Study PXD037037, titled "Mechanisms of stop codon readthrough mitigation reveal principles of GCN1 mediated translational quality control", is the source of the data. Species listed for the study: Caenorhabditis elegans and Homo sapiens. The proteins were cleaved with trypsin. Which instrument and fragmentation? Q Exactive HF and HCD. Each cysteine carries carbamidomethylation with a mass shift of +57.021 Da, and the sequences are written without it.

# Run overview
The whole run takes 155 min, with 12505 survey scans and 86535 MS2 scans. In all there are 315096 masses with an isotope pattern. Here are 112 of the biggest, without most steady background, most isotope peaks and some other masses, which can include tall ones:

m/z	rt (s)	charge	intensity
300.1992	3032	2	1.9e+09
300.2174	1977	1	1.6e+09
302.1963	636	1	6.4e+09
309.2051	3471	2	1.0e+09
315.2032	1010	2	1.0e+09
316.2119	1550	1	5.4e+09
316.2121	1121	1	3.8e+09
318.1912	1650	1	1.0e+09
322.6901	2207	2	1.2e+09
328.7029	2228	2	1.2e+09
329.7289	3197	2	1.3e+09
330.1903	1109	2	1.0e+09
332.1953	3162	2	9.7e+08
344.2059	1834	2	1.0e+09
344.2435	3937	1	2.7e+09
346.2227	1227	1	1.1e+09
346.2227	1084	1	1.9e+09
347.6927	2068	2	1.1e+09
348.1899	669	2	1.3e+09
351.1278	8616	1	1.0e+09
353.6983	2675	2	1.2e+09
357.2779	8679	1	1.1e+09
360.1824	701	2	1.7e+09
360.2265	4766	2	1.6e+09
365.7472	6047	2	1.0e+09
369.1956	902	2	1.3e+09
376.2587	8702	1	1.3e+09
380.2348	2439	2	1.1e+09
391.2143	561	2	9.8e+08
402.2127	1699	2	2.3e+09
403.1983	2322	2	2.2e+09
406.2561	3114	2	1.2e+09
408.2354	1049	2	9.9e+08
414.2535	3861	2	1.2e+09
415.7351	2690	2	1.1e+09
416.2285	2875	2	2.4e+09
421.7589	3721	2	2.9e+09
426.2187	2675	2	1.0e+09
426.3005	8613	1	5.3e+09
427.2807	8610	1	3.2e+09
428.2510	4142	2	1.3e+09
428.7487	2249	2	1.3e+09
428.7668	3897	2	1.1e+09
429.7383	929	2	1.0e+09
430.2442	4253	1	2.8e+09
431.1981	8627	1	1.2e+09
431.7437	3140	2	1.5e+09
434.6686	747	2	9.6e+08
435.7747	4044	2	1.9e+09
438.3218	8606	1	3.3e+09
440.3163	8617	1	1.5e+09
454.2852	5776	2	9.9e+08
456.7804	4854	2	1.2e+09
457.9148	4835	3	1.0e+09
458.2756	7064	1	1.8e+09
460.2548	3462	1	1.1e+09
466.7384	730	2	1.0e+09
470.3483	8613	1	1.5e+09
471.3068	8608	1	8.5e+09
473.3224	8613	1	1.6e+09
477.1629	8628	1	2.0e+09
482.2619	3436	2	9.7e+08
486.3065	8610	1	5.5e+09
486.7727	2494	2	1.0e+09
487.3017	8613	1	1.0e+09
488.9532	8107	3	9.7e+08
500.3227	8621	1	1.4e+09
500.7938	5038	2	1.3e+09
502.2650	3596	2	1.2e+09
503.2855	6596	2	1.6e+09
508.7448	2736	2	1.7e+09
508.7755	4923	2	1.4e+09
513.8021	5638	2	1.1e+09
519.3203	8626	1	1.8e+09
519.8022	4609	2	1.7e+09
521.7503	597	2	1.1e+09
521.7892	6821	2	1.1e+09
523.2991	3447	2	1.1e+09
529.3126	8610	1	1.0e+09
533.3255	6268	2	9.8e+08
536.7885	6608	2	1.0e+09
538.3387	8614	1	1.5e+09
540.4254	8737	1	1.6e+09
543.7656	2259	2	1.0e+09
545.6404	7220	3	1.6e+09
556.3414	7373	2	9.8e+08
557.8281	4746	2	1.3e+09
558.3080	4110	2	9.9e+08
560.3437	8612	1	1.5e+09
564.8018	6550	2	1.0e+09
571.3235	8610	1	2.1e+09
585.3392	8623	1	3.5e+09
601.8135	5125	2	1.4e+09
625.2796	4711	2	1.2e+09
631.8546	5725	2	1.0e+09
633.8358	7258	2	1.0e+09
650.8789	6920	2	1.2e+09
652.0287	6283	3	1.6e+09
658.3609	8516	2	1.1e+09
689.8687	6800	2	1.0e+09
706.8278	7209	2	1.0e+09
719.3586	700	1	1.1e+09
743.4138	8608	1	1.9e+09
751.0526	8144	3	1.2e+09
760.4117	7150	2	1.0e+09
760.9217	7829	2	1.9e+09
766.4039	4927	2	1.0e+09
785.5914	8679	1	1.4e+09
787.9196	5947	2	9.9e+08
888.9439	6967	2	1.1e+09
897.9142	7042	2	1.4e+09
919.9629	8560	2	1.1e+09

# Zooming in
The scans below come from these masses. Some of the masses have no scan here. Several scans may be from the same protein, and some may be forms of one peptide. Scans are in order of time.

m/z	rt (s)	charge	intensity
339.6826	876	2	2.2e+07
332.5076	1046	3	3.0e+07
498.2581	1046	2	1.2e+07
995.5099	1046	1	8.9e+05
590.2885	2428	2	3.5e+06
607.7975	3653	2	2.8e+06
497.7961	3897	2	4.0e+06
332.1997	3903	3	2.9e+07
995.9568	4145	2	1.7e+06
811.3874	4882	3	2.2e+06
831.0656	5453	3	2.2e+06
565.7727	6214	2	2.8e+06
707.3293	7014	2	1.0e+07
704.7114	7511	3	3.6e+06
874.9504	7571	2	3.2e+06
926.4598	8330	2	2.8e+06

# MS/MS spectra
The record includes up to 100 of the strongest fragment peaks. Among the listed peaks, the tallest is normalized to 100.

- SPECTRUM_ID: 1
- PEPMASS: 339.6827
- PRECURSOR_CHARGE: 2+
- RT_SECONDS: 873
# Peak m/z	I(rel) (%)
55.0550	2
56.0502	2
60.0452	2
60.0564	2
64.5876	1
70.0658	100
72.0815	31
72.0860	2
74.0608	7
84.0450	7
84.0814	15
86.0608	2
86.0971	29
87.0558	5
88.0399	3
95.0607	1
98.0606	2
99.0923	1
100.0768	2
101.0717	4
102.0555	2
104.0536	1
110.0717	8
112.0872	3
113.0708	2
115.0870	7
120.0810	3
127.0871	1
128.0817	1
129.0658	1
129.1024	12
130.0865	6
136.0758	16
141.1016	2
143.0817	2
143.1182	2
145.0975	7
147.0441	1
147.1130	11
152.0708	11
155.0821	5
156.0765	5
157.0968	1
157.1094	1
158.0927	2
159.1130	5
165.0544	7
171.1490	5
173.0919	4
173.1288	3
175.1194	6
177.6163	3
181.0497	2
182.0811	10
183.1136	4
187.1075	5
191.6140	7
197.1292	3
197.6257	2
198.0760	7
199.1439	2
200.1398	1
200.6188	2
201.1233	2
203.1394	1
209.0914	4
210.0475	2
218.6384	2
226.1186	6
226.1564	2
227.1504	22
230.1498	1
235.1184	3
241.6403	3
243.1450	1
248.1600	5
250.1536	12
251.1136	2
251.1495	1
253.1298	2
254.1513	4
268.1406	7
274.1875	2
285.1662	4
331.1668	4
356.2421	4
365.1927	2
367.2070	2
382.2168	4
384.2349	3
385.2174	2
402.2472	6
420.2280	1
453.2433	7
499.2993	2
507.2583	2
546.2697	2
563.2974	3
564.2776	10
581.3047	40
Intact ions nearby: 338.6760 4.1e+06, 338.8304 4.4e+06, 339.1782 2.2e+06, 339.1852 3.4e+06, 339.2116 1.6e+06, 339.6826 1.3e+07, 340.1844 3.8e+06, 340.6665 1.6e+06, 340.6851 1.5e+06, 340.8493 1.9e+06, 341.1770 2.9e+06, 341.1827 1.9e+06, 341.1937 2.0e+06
Plausible peptides: unidentified

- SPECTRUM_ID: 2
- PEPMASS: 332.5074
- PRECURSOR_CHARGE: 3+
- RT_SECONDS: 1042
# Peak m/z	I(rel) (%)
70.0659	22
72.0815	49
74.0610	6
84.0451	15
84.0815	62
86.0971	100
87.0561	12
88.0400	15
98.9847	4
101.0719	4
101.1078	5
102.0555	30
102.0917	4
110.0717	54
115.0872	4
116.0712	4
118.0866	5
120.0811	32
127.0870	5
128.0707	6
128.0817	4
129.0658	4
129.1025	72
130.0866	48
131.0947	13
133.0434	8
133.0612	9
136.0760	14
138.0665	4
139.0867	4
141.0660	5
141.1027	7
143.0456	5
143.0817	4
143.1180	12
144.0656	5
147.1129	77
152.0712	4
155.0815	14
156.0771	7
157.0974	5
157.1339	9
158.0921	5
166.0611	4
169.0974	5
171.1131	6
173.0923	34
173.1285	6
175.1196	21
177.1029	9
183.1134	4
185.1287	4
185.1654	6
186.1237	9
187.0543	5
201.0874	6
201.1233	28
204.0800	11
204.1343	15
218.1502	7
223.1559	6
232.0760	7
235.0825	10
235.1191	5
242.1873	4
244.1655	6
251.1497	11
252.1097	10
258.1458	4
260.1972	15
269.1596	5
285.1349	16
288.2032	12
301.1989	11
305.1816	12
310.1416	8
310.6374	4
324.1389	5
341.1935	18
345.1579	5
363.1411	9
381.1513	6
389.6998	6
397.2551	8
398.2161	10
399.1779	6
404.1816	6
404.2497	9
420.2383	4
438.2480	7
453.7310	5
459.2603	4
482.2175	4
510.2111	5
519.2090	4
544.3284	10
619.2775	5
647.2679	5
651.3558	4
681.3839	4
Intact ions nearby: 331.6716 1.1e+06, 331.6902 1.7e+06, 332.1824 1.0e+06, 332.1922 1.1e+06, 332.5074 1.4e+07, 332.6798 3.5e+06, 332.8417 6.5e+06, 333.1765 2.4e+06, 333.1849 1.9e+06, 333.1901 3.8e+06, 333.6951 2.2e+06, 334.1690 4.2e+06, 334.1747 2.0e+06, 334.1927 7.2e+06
Plausible peptides:
  AENHFHLK, almost certain
Protein: Alpha-1,4 glucan phosphorylase (pygl-1, Q9N5U1)
Explained peaks:
* 74.06 = y1++
* 84.05 = imm(E-H2O)
* 84.08 = imm(K-NH3)
* 86.10 = imm(L/I)
* 87.06 = imm(N)
* 101.11 = imm(K)
* 102.06 = imm(E)
* 110.07 = imm(H)
* 120.08 = imm(F)
* 129.10 = y1-H2O+
* 130.09 = y1-NH3+
* 147.11 = y1+
* 173.09 = a2+
* 201.09 = b2+
* 242.19 = y2-H2O+
* 260.20 = y2+
* 341.19 = y5++
* 363.14 = internal-ENH-H2O
* 381.15 = internal-ENH
* 389.70 = y6-NH3++
* 397.26 = y3+
* 398.22 = y6++
* 399.18 = internal-NHF
* 453.73 = y7-H2O++
* 544.33 = y4+
* 681.38 = y5+

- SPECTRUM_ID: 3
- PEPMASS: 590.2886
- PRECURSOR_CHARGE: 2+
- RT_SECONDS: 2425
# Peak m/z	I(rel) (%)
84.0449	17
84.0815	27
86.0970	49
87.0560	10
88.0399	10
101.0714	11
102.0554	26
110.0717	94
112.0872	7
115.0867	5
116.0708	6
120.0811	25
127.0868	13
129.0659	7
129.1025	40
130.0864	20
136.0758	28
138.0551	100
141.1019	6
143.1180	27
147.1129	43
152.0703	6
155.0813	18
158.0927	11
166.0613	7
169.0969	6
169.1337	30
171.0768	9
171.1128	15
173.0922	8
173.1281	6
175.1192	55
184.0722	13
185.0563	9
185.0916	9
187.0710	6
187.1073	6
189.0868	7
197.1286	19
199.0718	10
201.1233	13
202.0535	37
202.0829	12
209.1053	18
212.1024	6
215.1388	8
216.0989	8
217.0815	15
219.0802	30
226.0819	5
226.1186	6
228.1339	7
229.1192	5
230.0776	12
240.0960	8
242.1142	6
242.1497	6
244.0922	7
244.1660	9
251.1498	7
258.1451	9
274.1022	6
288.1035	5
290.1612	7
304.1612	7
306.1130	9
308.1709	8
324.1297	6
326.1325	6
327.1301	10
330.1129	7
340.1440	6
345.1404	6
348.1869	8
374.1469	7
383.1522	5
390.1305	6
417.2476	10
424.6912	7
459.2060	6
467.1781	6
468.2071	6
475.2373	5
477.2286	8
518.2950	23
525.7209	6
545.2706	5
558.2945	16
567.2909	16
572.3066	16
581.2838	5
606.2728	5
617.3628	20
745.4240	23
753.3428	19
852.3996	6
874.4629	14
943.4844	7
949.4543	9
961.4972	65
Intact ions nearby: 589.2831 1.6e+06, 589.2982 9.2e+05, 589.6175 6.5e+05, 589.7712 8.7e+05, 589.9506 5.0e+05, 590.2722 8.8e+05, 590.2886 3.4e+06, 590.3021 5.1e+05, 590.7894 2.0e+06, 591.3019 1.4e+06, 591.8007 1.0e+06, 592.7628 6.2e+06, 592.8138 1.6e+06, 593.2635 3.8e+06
Plausible peptides:
  AM(ox)SEQVTLER, almost certain
Protein: Protein patched homolog 3 (ptc-3, H2L0G5)
Explained peaks:
* 84.04 = imm(E-H2O)
* 86.10 = imm(L/I)
* 101.07 = imm(Q)
* 102.06 = imm(E)
* 112.09 = imm(R-NH3)
* 155.08 = b2-CH4SO+
* 158.09 = y1-NH3+
* 175.12 = y1+
* 219.08 = b2+
* 242.11 = b3-CH4SO+
* 288.10 = b3-H2O+
* 304.16 = y2+
* 306.11 = b3+
* 345.14 = internal-SEQ
* 417.25 = y3+
* 518.30 = y4+
* 581.28 = prec-H2O++
* 617.36 = y5+
* 745.42 = y6+
* 874.46 = y7+
* 943.48 = y8-H2O+
* 961.50 = y8+
Probable co-eluting peptide: NDPVFEENSK (2+, m/z 589.77): y1+ 147.11, b2+ 230.08, b3+ 327.13, y3+ 348.19, y4+ 477.23, y5+ 606.27, y6+ 753.34

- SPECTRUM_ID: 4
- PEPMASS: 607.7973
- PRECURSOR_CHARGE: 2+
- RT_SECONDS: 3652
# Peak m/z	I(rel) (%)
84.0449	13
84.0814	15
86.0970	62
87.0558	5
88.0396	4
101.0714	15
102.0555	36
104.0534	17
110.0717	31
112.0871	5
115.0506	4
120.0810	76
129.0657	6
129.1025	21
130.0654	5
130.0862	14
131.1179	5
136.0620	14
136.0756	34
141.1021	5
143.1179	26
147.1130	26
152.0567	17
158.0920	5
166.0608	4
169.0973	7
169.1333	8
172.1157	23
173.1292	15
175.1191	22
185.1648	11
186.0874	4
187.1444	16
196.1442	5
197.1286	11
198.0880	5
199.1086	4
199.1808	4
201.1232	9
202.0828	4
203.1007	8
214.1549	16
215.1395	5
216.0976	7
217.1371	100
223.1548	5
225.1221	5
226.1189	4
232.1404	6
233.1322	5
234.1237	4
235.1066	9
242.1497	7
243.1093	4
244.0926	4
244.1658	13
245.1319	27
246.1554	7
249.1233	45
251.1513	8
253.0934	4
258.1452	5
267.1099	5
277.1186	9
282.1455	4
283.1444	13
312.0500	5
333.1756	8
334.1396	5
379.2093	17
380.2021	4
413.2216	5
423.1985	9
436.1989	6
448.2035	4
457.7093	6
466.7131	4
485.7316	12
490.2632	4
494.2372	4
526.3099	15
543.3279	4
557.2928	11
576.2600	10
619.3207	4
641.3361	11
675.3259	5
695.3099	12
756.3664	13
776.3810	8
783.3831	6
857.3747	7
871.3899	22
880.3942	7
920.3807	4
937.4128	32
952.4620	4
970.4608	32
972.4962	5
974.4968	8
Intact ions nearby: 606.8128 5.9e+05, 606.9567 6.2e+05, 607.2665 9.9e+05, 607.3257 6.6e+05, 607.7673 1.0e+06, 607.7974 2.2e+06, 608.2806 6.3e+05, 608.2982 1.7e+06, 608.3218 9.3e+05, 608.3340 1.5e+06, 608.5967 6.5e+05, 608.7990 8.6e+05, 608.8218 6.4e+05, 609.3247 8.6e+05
Plausible peptides:
  MIVDDDHTRI, almost certain
Protein: Peptide transporter family 2 (pept-2, Q17758)
Explained peaks:
* 86.10 = imm(L/I)
* 88.04 = imm(D)
* 104.05 = imm(M)
* 110.07 = imm(H)
* 112.09 = imm(R-NH3)
* 217.14 = a2+
* 245.13 = b2+
* 436.20 = y7++
* 485.73 = y8++
* 526.31 = y4+
* 641.34 = y5+
* 756.37 = y6+
* 871.39 = y7+
* 970.46 = y8+

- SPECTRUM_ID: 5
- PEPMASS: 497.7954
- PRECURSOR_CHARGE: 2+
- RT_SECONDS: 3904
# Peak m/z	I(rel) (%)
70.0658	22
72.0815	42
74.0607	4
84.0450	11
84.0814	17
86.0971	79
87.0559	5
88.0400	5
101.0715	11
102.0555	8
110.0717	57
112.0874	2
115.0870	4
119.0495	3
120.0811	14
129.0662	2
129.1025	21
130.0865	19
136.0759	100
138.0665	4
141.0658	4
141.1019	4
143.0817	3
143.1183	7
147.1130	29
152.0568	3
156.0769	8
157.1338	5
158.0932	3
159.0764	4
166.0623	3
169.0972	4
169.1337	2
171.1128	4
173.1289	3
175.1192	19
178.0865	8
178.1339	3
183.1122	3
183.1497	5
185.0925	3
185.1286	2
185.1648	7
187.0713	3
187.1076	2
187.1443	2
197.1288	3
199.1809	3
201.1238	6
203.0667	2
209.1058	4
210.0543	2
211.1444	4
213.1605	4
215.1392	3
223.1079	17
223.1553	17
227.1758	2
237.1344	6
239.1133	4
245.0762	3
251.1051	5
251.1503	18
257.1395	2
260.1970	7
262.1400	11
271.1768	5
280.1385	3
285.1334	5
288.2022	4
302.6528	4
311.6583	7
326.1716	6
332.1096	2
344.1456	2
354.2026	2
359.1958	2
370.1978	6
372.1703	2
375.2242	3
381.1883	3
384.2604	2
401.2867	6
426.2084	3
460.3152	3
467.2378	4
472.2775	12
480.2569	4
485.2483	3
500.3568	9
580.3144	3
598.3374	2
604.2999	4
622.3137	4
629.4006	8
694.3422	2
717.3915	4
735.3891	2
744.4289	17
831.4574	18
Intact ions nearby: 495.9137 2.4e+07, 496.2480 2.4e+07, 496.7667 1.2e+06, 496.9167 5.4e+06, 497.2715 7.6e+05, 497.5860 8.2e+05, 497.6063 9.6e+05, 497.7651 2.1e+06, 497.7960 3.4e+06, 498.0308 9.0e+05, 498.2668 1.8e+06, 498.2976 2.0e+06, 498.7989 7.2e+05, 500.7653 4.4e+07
Plausible peptides:
  HLHFSIIK, highly likely
Protein: Alpha-1,4 glucan phosphorylase (pygl-1, Q9N5U1)
Explained peaks:
* 84.08 = imm(K-NH3)
* 86.10 = imm(L/I)
* 110.07 = imm(H)
* 120.08 = imm(F)
* 129.10 = y1-H2O+
* 130.09 = y1-NH3+
* 147.11 = y1+
* 223.16 = a2+
* 251.15 = b2+
* 260.20 = y2+
* 302.65 = b5-H2O++
* 311.66 = b5++
* 359.20 = b6-H2O++
* 370.20 = b3-H2O+
* 460.32 = y4+
* 485.25 = internal-LHFS
* 604.30 = b5-H2O+
* 622.31 = b5+
* 717.39 = b6-H2O+
* 735.39 = b6+
* 744.43 = y6+

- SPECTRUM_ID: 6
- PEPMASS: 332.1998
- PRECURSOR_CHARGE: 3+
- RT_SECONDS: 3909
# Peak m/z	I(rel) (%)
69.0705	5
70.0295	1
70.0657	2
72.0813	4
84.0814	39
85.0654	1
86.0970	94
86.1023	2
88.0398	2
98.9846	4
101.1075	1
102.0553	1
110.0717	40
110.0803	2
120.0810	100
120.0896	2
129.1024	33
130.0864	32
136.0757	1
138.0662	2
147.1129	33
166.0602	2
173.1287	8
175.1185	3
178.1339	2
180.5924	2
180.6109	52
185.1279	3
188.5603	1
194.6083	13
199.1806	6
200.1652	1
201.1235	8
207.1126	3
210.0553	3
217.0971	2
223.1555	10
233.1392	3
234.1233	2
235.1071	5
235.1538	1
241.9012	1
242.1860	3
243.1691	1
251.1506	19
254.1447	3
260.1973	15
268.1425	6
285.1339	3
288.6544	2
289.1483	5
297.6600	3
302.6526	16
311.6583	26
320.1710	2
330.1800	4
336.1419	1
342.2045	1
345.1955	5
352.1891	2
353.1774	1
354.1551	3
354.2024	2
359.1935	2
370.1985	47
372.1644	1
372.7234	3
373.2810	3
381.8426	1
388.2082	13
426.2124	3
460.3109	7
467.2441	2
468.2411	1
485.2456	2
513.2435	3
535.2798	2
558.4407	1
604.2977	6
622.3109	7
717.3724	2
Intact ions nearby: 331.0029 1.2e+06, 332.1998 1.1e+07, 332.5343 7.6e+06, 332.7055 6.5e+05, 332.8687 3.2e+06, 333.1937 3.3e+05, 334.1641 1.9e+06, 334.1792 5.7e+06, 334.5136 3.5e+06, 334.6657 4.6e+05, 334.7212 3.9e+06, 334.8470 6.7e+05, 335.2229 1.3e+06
The same neutral mass as scan 5, at another charge and at about the same time. Shared peaks include scan 5's b2+, b5+, b5++, y1+, y2+ and y4+.
Plausible peptides:
  HLHFSIIK, almost certain
Protein: Alpha-1,4 glucan phosphorylase (pygl-1, Q9N5U1)
Explained peaks:
* 84.08 = imm(K-NH3)
* 86.10 = imm(L/I)
* 101.11 = imm(K)
* 110.07 = imm(H)
* 120.08 = imm(F)
* 129.10 = y1-H2O+
* 130.09 = y1-NH3+
* 147.11 = y1+
* 173.13 = internal-SI-CO
* 194.61 = b3++
* 201.12 = internal-SI
* 207.11 = internal-FS-CO
* 217.10 = internal-FS-H2O
* 223.16 = a2+
* 233.14 = b2-H2O+
* 235.11 = internal-FS
* 242.19 = y2-H2O+
* 243.17 = y2-NH3+
* 251.15 = b2+
* 260.20 = y2+
* 268.14 = b4++
* 285.13 = internal-HF
* 302.65 = b5-H2O++
* 311.66 = b5++
* 354.16 = internal-HFS-H2O
* 359.19 = b6-H2O++
* 370.20 = b3-H2O+
* 372.16 = internal-HFS
* 372.72 = y6++
* 373.28 = y3+
* 388.21 = b3+
* 460.31 = y4+
* 535.28 = b4+
* 604.30 = b5-H2O+
* 622.31 = b5+

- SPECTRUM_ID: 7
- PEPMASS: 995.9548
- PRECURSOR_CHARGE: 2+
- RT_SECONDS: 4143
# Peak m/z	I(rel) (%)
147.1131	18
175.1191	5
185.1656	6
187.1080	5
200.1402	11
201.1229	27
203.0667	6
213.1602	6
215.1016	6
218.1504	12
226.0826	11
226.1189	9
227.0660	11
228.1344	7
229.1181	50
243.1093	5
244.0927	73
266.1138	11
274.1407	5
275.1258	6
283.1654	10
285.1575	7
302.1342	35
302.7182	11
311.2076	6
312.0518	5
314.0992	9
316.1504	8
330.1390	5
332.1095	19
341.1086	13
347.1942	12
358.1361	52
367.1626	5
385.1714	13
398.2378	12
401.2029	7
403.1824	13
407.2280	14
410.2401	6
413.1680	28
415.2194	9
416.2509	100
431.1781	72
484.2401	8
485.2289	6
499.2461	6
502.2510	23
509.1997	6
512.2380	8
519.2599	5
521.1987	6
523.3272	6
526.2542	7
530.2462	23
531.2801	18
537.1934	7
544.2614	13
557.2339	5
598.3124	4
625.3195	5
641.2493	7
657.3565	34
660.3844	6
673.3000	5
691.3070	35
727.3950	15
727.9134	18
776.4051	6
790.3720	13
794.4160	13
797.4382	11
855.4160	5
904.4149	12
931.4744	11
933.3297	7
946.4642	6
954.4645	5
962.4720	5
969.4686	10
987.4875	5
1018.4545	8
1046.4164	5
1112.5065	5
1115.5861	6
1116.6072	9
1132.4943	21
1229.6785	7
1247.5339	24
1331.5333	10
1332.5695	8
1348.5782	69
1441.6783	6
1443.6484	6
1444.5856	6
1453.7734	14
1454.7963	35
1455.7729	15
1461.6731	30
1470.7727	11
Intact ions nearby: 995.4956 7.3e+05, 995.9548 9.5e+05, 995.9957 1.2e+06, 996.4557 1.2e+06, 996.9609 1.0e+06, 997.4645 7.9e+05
Plausible peptides:
  VESDVITDNNNVCDPTAK, almost certain
Protein: Peptide transporter family 2 (pept-2, Q17758)
Explained peaks:
* 147.11 = y1+
* 185.17 = internal-VI-CO
* 187.11 = internal-DV-CO
* 200.14 = y2-H2O+
* 201.12 = a2+
* 203.07 = internal-SD
* 213.16 = internal-VI
* 215.10 = internal-DV
* 218.15 = y2+
* 229.12 = b2+
* 302.13 = internal-SDV
* 314.10 = internal-ESD-H2O
* 316.15 = b3+
* 332.11 = internal-ESD
* 385.17 = internal-DPTA
* 398.24 = y4-H2O+
* 403.18 = a4+
* 413.17 = b4-H2O+
* 415.22 = internal-SDVI
* 416.25 = y4+
* 431.18 = b4+
* 502.25 = a5+
* 512.24 = b5-H2O+
* 530.25 = b5+
* 531.28 = y5+
* 625.32 = b6-H2O+
* 673.30 = y6-H2O+
* 691.31 = y6+
* 790.37 = y7+
* 904.41 = y8+
* 1018.45 = y9+
* 1132.49 = y10+
* 1247.53 = y11+
* 1348.58 = y12+
* 1443.65 = y13-H2O+
* 1461.67 = y13+

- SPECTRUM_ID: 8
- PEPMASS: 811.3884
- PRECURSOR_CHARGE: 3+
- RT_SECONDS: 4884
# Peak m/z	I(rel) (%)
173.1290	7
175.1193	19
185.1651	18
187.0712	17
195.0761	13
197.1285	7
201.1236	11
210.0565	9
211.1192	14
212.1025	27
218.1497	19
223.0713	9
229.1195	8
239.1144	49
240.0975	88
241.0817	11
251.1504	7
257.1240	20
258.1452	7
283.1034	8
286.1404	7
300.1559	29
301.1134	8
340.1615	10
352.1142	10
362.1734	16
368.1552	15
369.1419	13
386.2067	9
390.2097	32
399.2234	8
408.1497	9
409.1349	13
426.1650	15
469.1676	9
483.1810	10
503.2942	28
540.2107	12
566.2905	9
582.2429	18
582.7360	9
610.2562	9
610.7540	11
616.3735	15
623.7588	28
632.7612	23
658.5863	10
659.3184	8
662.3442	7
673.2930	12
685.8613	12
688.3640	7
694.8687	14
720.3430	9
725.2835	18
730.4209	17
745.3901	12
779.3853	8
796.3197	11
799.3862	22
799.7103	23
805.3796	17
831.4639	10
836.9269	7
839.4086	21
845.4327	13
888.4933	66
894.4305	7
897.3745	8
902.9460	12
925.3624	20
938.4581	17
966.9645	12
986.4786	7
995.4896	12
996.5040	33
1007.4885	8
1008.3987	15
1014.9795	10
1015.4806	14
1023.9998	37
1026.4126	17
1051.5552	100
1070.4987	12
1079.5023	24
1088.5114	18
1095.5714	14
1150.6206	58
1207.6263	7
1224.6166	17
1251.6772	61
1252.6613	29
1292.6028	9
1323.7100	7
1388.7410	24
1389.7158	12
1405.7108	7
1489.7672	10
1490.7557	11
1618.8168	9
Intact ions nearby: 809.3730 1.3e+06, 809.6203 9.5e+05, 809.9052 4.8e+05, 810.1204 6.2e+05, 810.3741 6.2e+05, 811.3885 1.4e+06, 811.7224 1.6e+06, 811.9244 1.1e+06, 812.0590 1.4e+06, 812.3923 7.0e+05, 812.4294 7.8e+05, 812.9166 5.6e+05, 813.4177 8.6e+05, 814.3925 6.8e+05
Plausible peptides:
  QQEGGGADAETHTVYGTNLITNR, almost certain
Protein: Presenilin sel-12 (sel-12, P52166)
Explained peaks:
* 173.13 = internal-TV-CO
* 175.12 = y1+
* 187.07 = internal-EG
* 201.12 = internal-TV
* 239.11 = b2-H2O+
* 240.10 = b2-NH3+
* 257.12 = b2+
* 301.11 = internal-EGGG
* 340.16 = internal-THT
* 368.16 = b3-H2O+
* 369.14 = b3-NH3+
* 386.21 = internal-GTNL
* 390.21 = y3+
* 426.17 = b4-NH3+
* 483.18 = b5-NH3+
* 503.29 = y4+
* 540.21 = b6-NH3+
* 582.24 = b12-H2O++
* 582.74 = b12-NH3++
* 610.26 = b7-H2O+
* 616.37 = y5+
* 632.76 = b13-H2O++
* 685.86 = y12-H2O++
* 694.87 = y12++
* 725.28 = b8-H2O+
* 730.42 = y6+
* 745.39 = y13++
* 796.32 = b9-H2O+
* 805.38 = prec-H2O+++
* 831.46 = y7+
* 836.93 = y15-NH3++
* 845.43 = y15++
* 888.49 = y8+
* 894.43 = y16-NH3++
* 902.95 = y16++
* 925.36 = b10-H2O+
* 938.46 = y17++
* 966.96 = y18++
* 986.48 = y19-H2O++
* 995.49 = y19++
* 1014.98 = y20-H2O++
* 1015.48 = y20-NH3++
* 1024.00 = y20++
* 1026.41 = b11-H2O+
* 1051.56 = y9+
* 1079.50 = y21-H2O++
* 1088.51 = y21++
* 1150.62 = y10+
* 1251.68 = y11+
* 1388.74 = y12+
* 1489.77 = y13+
* 1618.82 = y14+

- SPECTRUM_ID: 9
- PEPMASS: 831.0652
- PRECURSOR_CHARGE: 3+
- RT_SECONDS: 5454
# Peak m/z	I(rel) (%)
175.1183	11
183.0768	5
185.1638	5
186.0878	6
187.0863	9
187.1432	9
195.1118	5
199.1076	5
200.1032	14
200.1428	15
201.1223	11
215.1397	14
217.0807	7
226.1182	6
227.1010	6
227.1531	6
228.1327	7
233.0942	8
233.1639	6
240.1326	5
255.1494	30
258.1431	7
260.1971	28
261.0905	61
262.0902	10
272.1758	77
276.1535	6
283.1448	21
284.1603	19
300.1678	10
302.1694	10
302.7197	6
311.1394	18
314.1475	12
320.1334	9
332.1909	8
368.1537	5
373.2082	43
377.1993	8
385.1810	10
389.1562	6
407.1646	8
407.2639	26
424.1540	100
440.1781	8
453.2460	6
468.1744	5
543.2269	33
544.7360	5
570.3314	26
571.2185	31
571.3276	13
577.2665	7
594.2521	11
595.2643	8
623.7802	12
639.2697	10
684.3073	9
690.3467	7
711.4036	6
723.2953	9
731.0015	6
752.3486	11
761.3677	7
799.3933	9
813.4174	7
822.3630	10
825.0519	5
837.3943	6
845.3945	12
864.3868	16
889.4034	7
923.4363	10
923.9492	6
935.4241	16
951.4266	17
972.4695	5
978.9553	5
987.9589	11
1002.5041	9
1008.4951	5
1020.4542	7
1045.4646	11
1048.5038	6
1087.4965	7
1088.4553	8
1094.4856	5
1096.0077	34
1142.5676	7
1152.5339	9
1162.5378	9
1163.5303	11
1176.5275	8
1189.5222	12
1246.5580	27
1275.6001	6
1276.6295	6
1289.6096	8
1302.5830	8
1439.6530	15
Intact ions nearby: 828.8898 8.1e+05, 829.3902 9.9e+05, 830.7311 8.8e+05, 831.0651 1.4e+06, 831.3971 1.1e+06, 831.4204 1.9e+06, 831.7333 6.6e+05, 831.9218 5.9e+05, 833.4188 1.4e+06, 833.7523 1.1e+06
Plausible peptides:
  WITDEGVHIHITHEVEGCTEK picked at isotope +1, almost certain
Protein: peptidylprolyl isomerase (fkb-3, O16309)
Explained peaks:
* 258.14 = y2-H2O+
* 272.18 = a2+
* 276.15 = y2+
* 300.17 = b2+
* 368.15 = internal-THE
* 377.20 = y3+
* 544.74 = y9++
* 594.25 = y5+
* 595.26 = y10++
* 684.31 = b6-H2O+
* 723.30 = y6+
* 731.00 = y19+++
* 761.37 = b13-H2O++
* 822.36 = y7+
* 825.05 = prec-NH3+++
* 845.39 = y14++
* 923.44 = y16++
* 951.43 = y8+
* 978.96 = y17-H2O++
* 987.96 = y17++
* 1045.46 = y18++
* 1048.50 = b18-H2O++
* 1087.50 = y19-NH3++
* 1088.46 = y9+
* 1096.01 = y19++
* 1152.53 = y20++
* 1163.53 = b20-H2O++
* 1189.52 = y10+
* 1302.58 = y11+
* 1439.65 = y12+

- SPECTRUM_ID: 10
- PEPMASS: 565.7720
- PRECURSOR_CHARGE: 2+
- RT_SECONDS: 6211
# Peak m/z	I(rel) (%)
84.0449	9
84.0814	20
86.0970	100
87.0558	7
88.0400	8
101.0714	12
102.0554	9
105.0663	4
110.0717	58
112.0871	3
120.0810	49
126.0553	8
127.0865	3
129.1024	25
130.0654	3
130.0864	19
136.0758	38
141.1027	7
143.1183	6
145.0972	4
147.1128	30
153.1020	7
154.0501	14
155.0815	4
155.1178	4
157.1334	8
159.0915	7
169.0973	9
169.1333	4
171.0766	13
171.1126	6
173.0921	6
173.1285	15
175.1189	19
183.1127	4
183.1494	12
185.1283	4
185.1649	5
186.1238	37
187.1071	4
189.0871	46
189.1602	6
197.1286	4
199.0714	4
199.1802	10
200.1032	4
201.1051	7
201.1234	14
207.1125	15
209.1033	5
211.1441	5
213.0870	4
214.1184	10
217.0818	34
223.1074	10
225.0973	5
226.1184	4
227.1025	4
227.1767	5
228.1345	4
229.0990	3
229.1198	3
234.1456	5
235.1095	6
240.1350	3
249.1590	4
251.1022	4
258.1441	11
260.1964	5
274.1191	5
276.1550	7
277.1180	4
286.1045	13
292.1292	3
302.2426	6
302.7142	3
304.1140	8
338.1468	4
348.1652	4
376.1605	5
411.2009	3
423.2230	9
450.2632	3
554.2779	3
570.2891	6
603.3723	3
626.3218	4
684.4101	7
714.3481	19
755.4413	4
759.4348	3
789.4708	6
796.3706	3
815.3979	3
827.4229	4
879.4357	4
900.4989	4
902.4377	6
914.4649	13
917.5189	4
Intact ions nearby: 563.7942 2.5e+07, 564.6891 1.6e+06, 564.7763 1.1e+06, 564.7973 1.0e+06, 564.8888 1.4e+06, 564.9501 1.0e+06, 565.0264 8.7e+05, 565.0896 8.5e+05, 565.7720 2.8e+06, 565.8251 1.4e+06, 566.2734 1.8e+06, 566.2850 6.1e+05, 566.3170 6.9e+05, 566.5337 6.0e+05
Plausible peptides:
  SESLGSFFEK, almost certain
Protein: Fatty-acid and retinol-binding protein 1 (far-5, Q19480)
Explained peaks:
* 84.04 = imm(E-H2O)
* 84.08 = imm(K-NH3)
* 86.10 = imm(L/I)
* 102.06 = imm(E)
* 120.08 = imm(F)
* 129.10 = y1-H2O+
* 130.09 = y1-NH3+
* 147.11 = y1+
* 189.09 = a2+
* 199.07 = b2-H2O+
* 217.08 = b2+
* 258.14 = y2-H2O+
* 274.12 = internal-GSF-H2O
* 276.16 = y2+
* 286.10 = b3-H2O+
* 292.13 = internal-GSF
* 304.11 = b3+
* 423.22 = y3+
* 570.29 = y4+
* 714.35 = y6+
* 827.42 = y7+
* 914.46 = y8+

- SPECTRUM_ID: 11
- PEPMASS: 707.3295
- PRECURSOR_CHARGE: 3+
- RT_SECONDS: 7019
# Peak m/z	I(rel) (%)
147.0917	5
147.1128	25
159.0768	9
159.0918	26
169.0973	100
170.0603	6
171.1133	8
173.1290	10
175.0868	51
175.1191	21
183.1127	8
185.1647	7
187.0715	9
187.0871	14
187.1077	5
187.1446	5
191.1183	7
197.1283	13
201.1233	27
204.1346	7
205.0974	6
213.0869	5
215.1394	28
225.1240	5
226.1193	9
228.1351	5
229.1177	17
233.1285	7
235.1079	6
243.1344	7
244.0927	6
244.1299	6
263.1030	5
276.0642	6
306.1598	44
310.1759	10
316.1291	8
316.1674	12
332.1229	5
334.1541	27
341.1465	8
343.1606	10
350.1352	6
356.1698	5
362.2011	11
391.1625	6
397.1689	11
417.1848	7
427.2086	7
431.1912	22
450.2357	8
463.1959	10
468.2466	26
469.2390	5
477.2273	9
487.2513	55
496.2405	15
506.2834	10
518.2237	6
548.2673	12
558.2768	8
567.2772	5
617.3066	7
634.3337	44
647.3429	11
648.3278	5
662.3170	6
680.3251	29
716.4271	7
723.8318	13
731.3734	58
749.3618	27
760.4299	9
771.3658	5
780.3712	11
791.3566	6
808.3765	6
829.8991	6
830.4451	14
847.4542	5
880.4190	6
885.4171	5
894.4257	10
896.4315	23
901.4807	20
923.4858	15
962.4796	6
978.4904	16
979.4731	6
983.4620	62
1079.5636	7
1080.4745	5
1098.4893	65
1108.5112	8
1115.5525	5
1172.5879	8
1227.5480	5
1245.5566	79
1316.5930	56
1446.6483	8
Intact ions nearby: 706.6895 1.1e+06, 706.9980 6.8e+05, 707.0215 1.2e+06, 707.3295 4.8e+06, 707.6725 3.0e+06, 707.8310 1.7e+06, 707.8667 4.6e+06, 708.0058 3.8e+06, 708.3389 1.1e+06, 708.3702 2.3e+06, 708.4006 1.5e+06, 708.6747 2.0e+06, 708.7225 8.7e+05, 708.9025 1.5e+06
Plausible peptides:
  FAHAPTWCDADMSLQQIK picked at isotope +1, about even
Protein: Protein patched homolog 3 (ptc-3, H2L0G5), if the peptide is right
Explained peaks:
* 147.11 = y1+
* 159.09 = imm(W)
* 191.12 = a2+
* 356.17 = b3+
* 427.21 = b4+
* 716.43 = y6+
* 830.45 = y7-NH3+
* 847.45 = y7+
* 962.48 = y8+

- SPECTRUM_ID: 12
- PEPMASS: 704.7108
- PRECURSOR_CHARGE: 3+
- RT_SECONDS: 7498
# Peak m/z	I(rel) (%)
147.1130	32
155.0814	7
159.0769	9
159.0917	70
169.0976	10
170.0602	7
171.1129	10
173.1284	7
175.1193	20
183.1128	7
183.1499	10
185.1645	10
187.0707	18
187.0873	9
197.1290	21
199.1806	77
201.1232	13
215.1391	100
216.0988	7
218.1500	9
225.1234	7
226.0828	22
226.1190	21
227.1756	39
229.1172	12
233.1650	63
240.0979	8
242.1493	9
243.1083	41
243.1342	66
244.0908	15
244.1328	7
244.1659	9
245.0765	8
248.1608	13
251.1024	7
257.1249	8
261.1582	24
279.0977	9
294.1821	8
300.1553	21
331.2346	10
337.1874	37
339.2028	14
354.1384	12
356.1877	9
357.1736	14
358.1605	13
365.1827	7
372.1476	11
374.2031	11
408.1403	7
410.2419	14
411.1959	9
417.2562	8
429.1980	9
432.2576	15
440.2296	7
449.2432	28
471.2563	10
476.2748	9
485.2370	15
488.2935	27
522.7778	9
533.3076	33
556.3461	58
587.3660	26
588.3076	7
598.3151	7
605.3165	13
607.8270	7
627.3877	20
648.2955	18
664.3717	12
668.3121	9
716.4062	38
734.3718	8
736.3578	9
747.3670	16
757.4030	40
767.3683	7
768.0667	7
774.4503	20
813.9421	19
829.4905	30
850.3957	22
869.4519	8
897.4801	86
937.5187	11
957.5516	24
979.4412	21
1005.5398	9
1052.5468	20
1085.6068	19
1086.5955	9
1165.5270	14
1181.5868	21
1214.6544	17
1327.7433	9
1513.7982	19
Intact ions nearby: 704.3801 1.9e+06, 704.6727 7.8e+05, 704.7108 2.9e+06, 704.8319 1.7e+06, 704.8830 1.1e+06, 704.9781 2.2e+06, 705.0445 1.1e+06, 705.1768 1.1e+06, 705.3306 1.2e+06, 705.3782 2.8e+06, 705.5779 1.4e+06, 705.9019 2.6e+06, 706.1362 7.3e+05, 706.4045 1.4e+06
Plausible peptides: none found

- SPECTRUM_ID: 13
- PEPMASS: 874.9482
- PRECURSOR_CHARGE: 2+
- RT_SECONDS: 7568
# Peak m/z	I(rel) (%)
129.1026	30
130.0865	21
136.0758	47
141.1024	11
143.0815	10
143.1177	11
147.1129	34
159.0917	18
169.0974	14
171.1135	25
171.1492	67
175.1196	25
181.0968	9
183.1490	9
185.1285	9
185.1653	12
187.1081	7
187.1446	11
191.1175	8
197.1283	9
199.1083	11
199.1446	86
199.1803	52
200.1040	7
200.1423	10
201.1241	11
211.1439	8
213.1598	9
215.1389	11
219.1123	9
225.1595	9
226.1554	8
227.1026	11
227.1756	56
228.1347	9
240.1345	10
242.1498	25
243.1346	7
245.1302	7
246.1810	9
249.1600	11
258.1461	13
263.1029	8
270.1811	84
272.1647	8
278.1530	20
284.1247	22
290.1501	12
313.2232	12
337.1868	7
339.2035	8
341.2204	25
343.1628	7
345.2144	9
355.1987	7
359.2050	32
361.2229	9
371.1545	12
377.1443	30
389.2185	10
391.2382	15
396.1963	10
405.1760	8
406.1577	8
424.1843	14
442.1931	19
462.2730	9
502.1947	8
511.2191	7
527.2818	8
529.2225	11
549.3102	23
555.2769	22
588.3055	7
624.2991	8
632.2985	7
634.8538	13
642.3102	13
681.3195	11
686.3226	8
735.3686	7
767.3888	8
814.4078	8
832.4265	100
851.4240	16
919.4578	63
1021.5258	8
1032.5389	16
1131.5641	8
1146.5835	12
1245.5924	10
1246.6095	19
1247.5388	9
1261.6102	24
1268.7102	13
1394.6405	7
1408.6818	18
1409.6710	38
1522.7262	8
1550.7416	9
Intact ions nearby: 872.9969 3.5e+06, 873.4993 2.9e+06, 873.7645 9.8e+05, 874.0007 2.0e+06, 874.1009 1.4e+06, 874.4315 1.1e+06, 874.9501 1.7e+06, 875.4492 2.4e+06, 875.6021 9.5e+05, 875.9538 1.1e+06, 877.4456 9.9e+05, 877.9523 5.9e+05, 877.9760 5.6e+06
Plausible peptides:
  VVAAFDNLSPGESAIMK, almost certain
Protein: Fatty-acid and retinol-binding protein 1 (far-5, Q19480)
Explained peaks:
* 129.10 = y1-H2O+
* 130.09 = y1-NH3+
* 147.11 = y1+
* 171.15 = a2+
* 199.14 = b2+
* 242.15 = internal-VAA
* 270.18 = b3+
* 278.15 = y2+
* 284.12 = internal-PGE
* 290.15 = internal-AAF
* 313.22 = a4+
* 341.22 = b4+
* 343.16 = internal-DNL
* 355.20 = internal-LSPG
* 371.15 = internal-SPGE
* 377.14 = internal-FDN
* 389.22 = internal-VAAF
* 391.24 = y3+
* 405.18 = internal-AAFD
* 442.19 = internal-PGESA
* 462.27 = y4+
* 549.31 = y5+
* 555.28 = internal-PGESAI
* 735.37 = y7+
* 814.41 = y8-H2O+
* 832.43 = y8+
* 919.46 = y9+
* 1032.54 = y10+
* 1146.58 = y11+
* 1261.61 = y12+
* 1408.68 = y13+
* 1550.74 = y15+

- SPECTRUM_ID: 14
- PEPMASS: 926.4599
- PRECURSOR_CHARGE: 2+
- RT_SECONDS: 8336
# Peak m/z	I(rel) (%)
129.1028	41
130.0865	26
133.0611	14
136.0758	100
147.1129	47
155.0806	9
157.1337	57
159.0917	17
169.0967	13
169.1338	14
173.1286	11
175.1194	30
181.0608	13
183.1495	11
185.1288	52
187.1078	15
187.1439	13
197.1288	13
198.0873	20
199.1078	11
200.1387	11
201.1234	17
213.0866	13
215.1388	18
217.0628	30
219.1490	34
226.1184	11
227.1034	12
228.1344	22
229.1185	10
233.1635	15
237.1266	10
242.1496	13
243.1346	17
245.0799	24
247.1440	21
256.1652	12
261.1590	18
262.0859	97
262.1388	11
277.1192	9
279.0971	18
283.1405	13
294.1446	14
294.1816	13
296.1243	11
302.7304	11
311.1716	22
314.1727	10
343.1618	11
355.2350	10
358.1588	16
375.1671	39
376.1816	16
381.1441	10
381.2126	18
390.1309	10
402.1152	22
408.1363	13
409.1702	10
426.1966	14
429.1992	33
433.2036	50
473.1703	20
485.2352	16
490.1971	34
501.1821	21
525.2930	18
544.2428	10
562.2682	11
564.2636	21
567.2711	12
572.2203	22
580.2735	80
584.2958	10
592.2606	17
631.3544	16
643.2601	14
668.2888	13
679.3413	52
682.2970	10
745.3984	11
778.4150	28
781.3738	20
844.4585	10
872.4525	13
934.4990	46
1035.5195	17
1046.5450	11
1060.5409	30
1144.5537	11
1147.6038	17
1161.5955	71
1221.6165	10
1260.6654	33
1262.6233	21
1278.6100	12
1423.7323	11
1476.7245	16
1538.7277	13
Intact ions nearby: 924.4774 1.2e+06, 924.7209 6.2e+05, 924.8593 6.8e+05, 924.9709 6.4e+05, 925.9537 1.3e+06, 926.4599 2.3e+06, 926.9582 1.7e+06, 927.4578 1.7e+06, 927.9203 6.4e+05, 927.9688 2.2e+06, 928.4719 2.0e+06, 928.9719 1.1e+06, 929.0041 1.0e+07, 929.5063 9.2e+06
Plausible peptides:
  ALEDYVTSEVNHLSFK, almost certain
Protein: Myosin motor domain-containing protein (hum-4, Q20456)
Explained peaks:
* 129.10 = y1-H2O+
* 130.09 = y1-NH3+
* 136.08 = imm(Y)
* 147.11 = y1+
* 157.13 = a2+
* 185.13 = b2+
* 294.18 = y2+
* 314.17 = b3+
* 343.16 = internal-EVN
* 358.16 = internal-LED
* 381.21 = y3+
* 429.20 = b4+
* 564.26 = a5+
* 592.26 = b5+
* 631.35 = y5+
* 745.40 = y6+
* 844.46 = y7+
* 1060.54 = y9+
* 1144.55 = y10-NH3+
* 1161.60 = y10+
* 1260.67 = y11+
* 1423.73 = y12+
* 1538.73 = y13+

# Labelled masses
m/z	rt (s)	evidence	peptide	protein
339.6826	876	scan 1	no label	-
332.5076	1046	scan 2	AENHFHLK	pygl-1
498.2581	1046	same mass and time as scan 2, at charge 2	AENHFHLK	pygl-1
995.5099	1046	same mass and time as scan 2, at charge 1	AENHFHLK	pygl-1
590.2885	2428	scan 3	AM(ox)SEQVTLER	ptc-3
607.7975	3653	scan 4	MIVDDDHTRI	pept-2
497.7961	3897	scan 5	HLHFSIIK	pygl-1
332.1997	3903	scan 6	HLHFSIIK	pygl-1
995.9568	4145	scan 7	VESDVITDNNNVCDPTAK	pept-2
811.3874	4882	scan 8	QQEGGGADAETHTVYGTNLITNR	sel-12
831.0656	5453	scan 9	WITDEGVHIHITHEVEGCTEK picked at isotope +1	fkb-3
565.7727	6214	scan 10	SESLGSFFEK	far-5
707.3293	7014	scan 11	FAHAPTWCDADMSLQQIK picked at isotope +1 (only a guess)	ptc-3, if the peptide is right
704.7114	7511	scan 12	no label	-
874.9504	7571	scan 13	VVAAFDNLSPGESAIMK	far-5
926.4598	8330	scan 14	ALEDYVTSEVNHLSFK	hum-4

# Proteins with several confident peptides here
- Scans 2, 5 and 6: 2 peptides of Alpha-1,4 glucan phosphorylase (pygl-1, Q9N5U1). These scans cover residues 69-76 and 283-290 of its 882 residues.
- Scans 4 and 7: 2 peptides of Peptide transporter family 2 (pept-2, Q17758). These scans cover residues 555-572 and 776-785 of its 785 residues.
- Scans 10 and 13: 2 peptides of Fatty-acid and retinol-binding protein 1 (far-5, Q19480). These scans cover residues 37-53 and 76-85 of its 176 residues.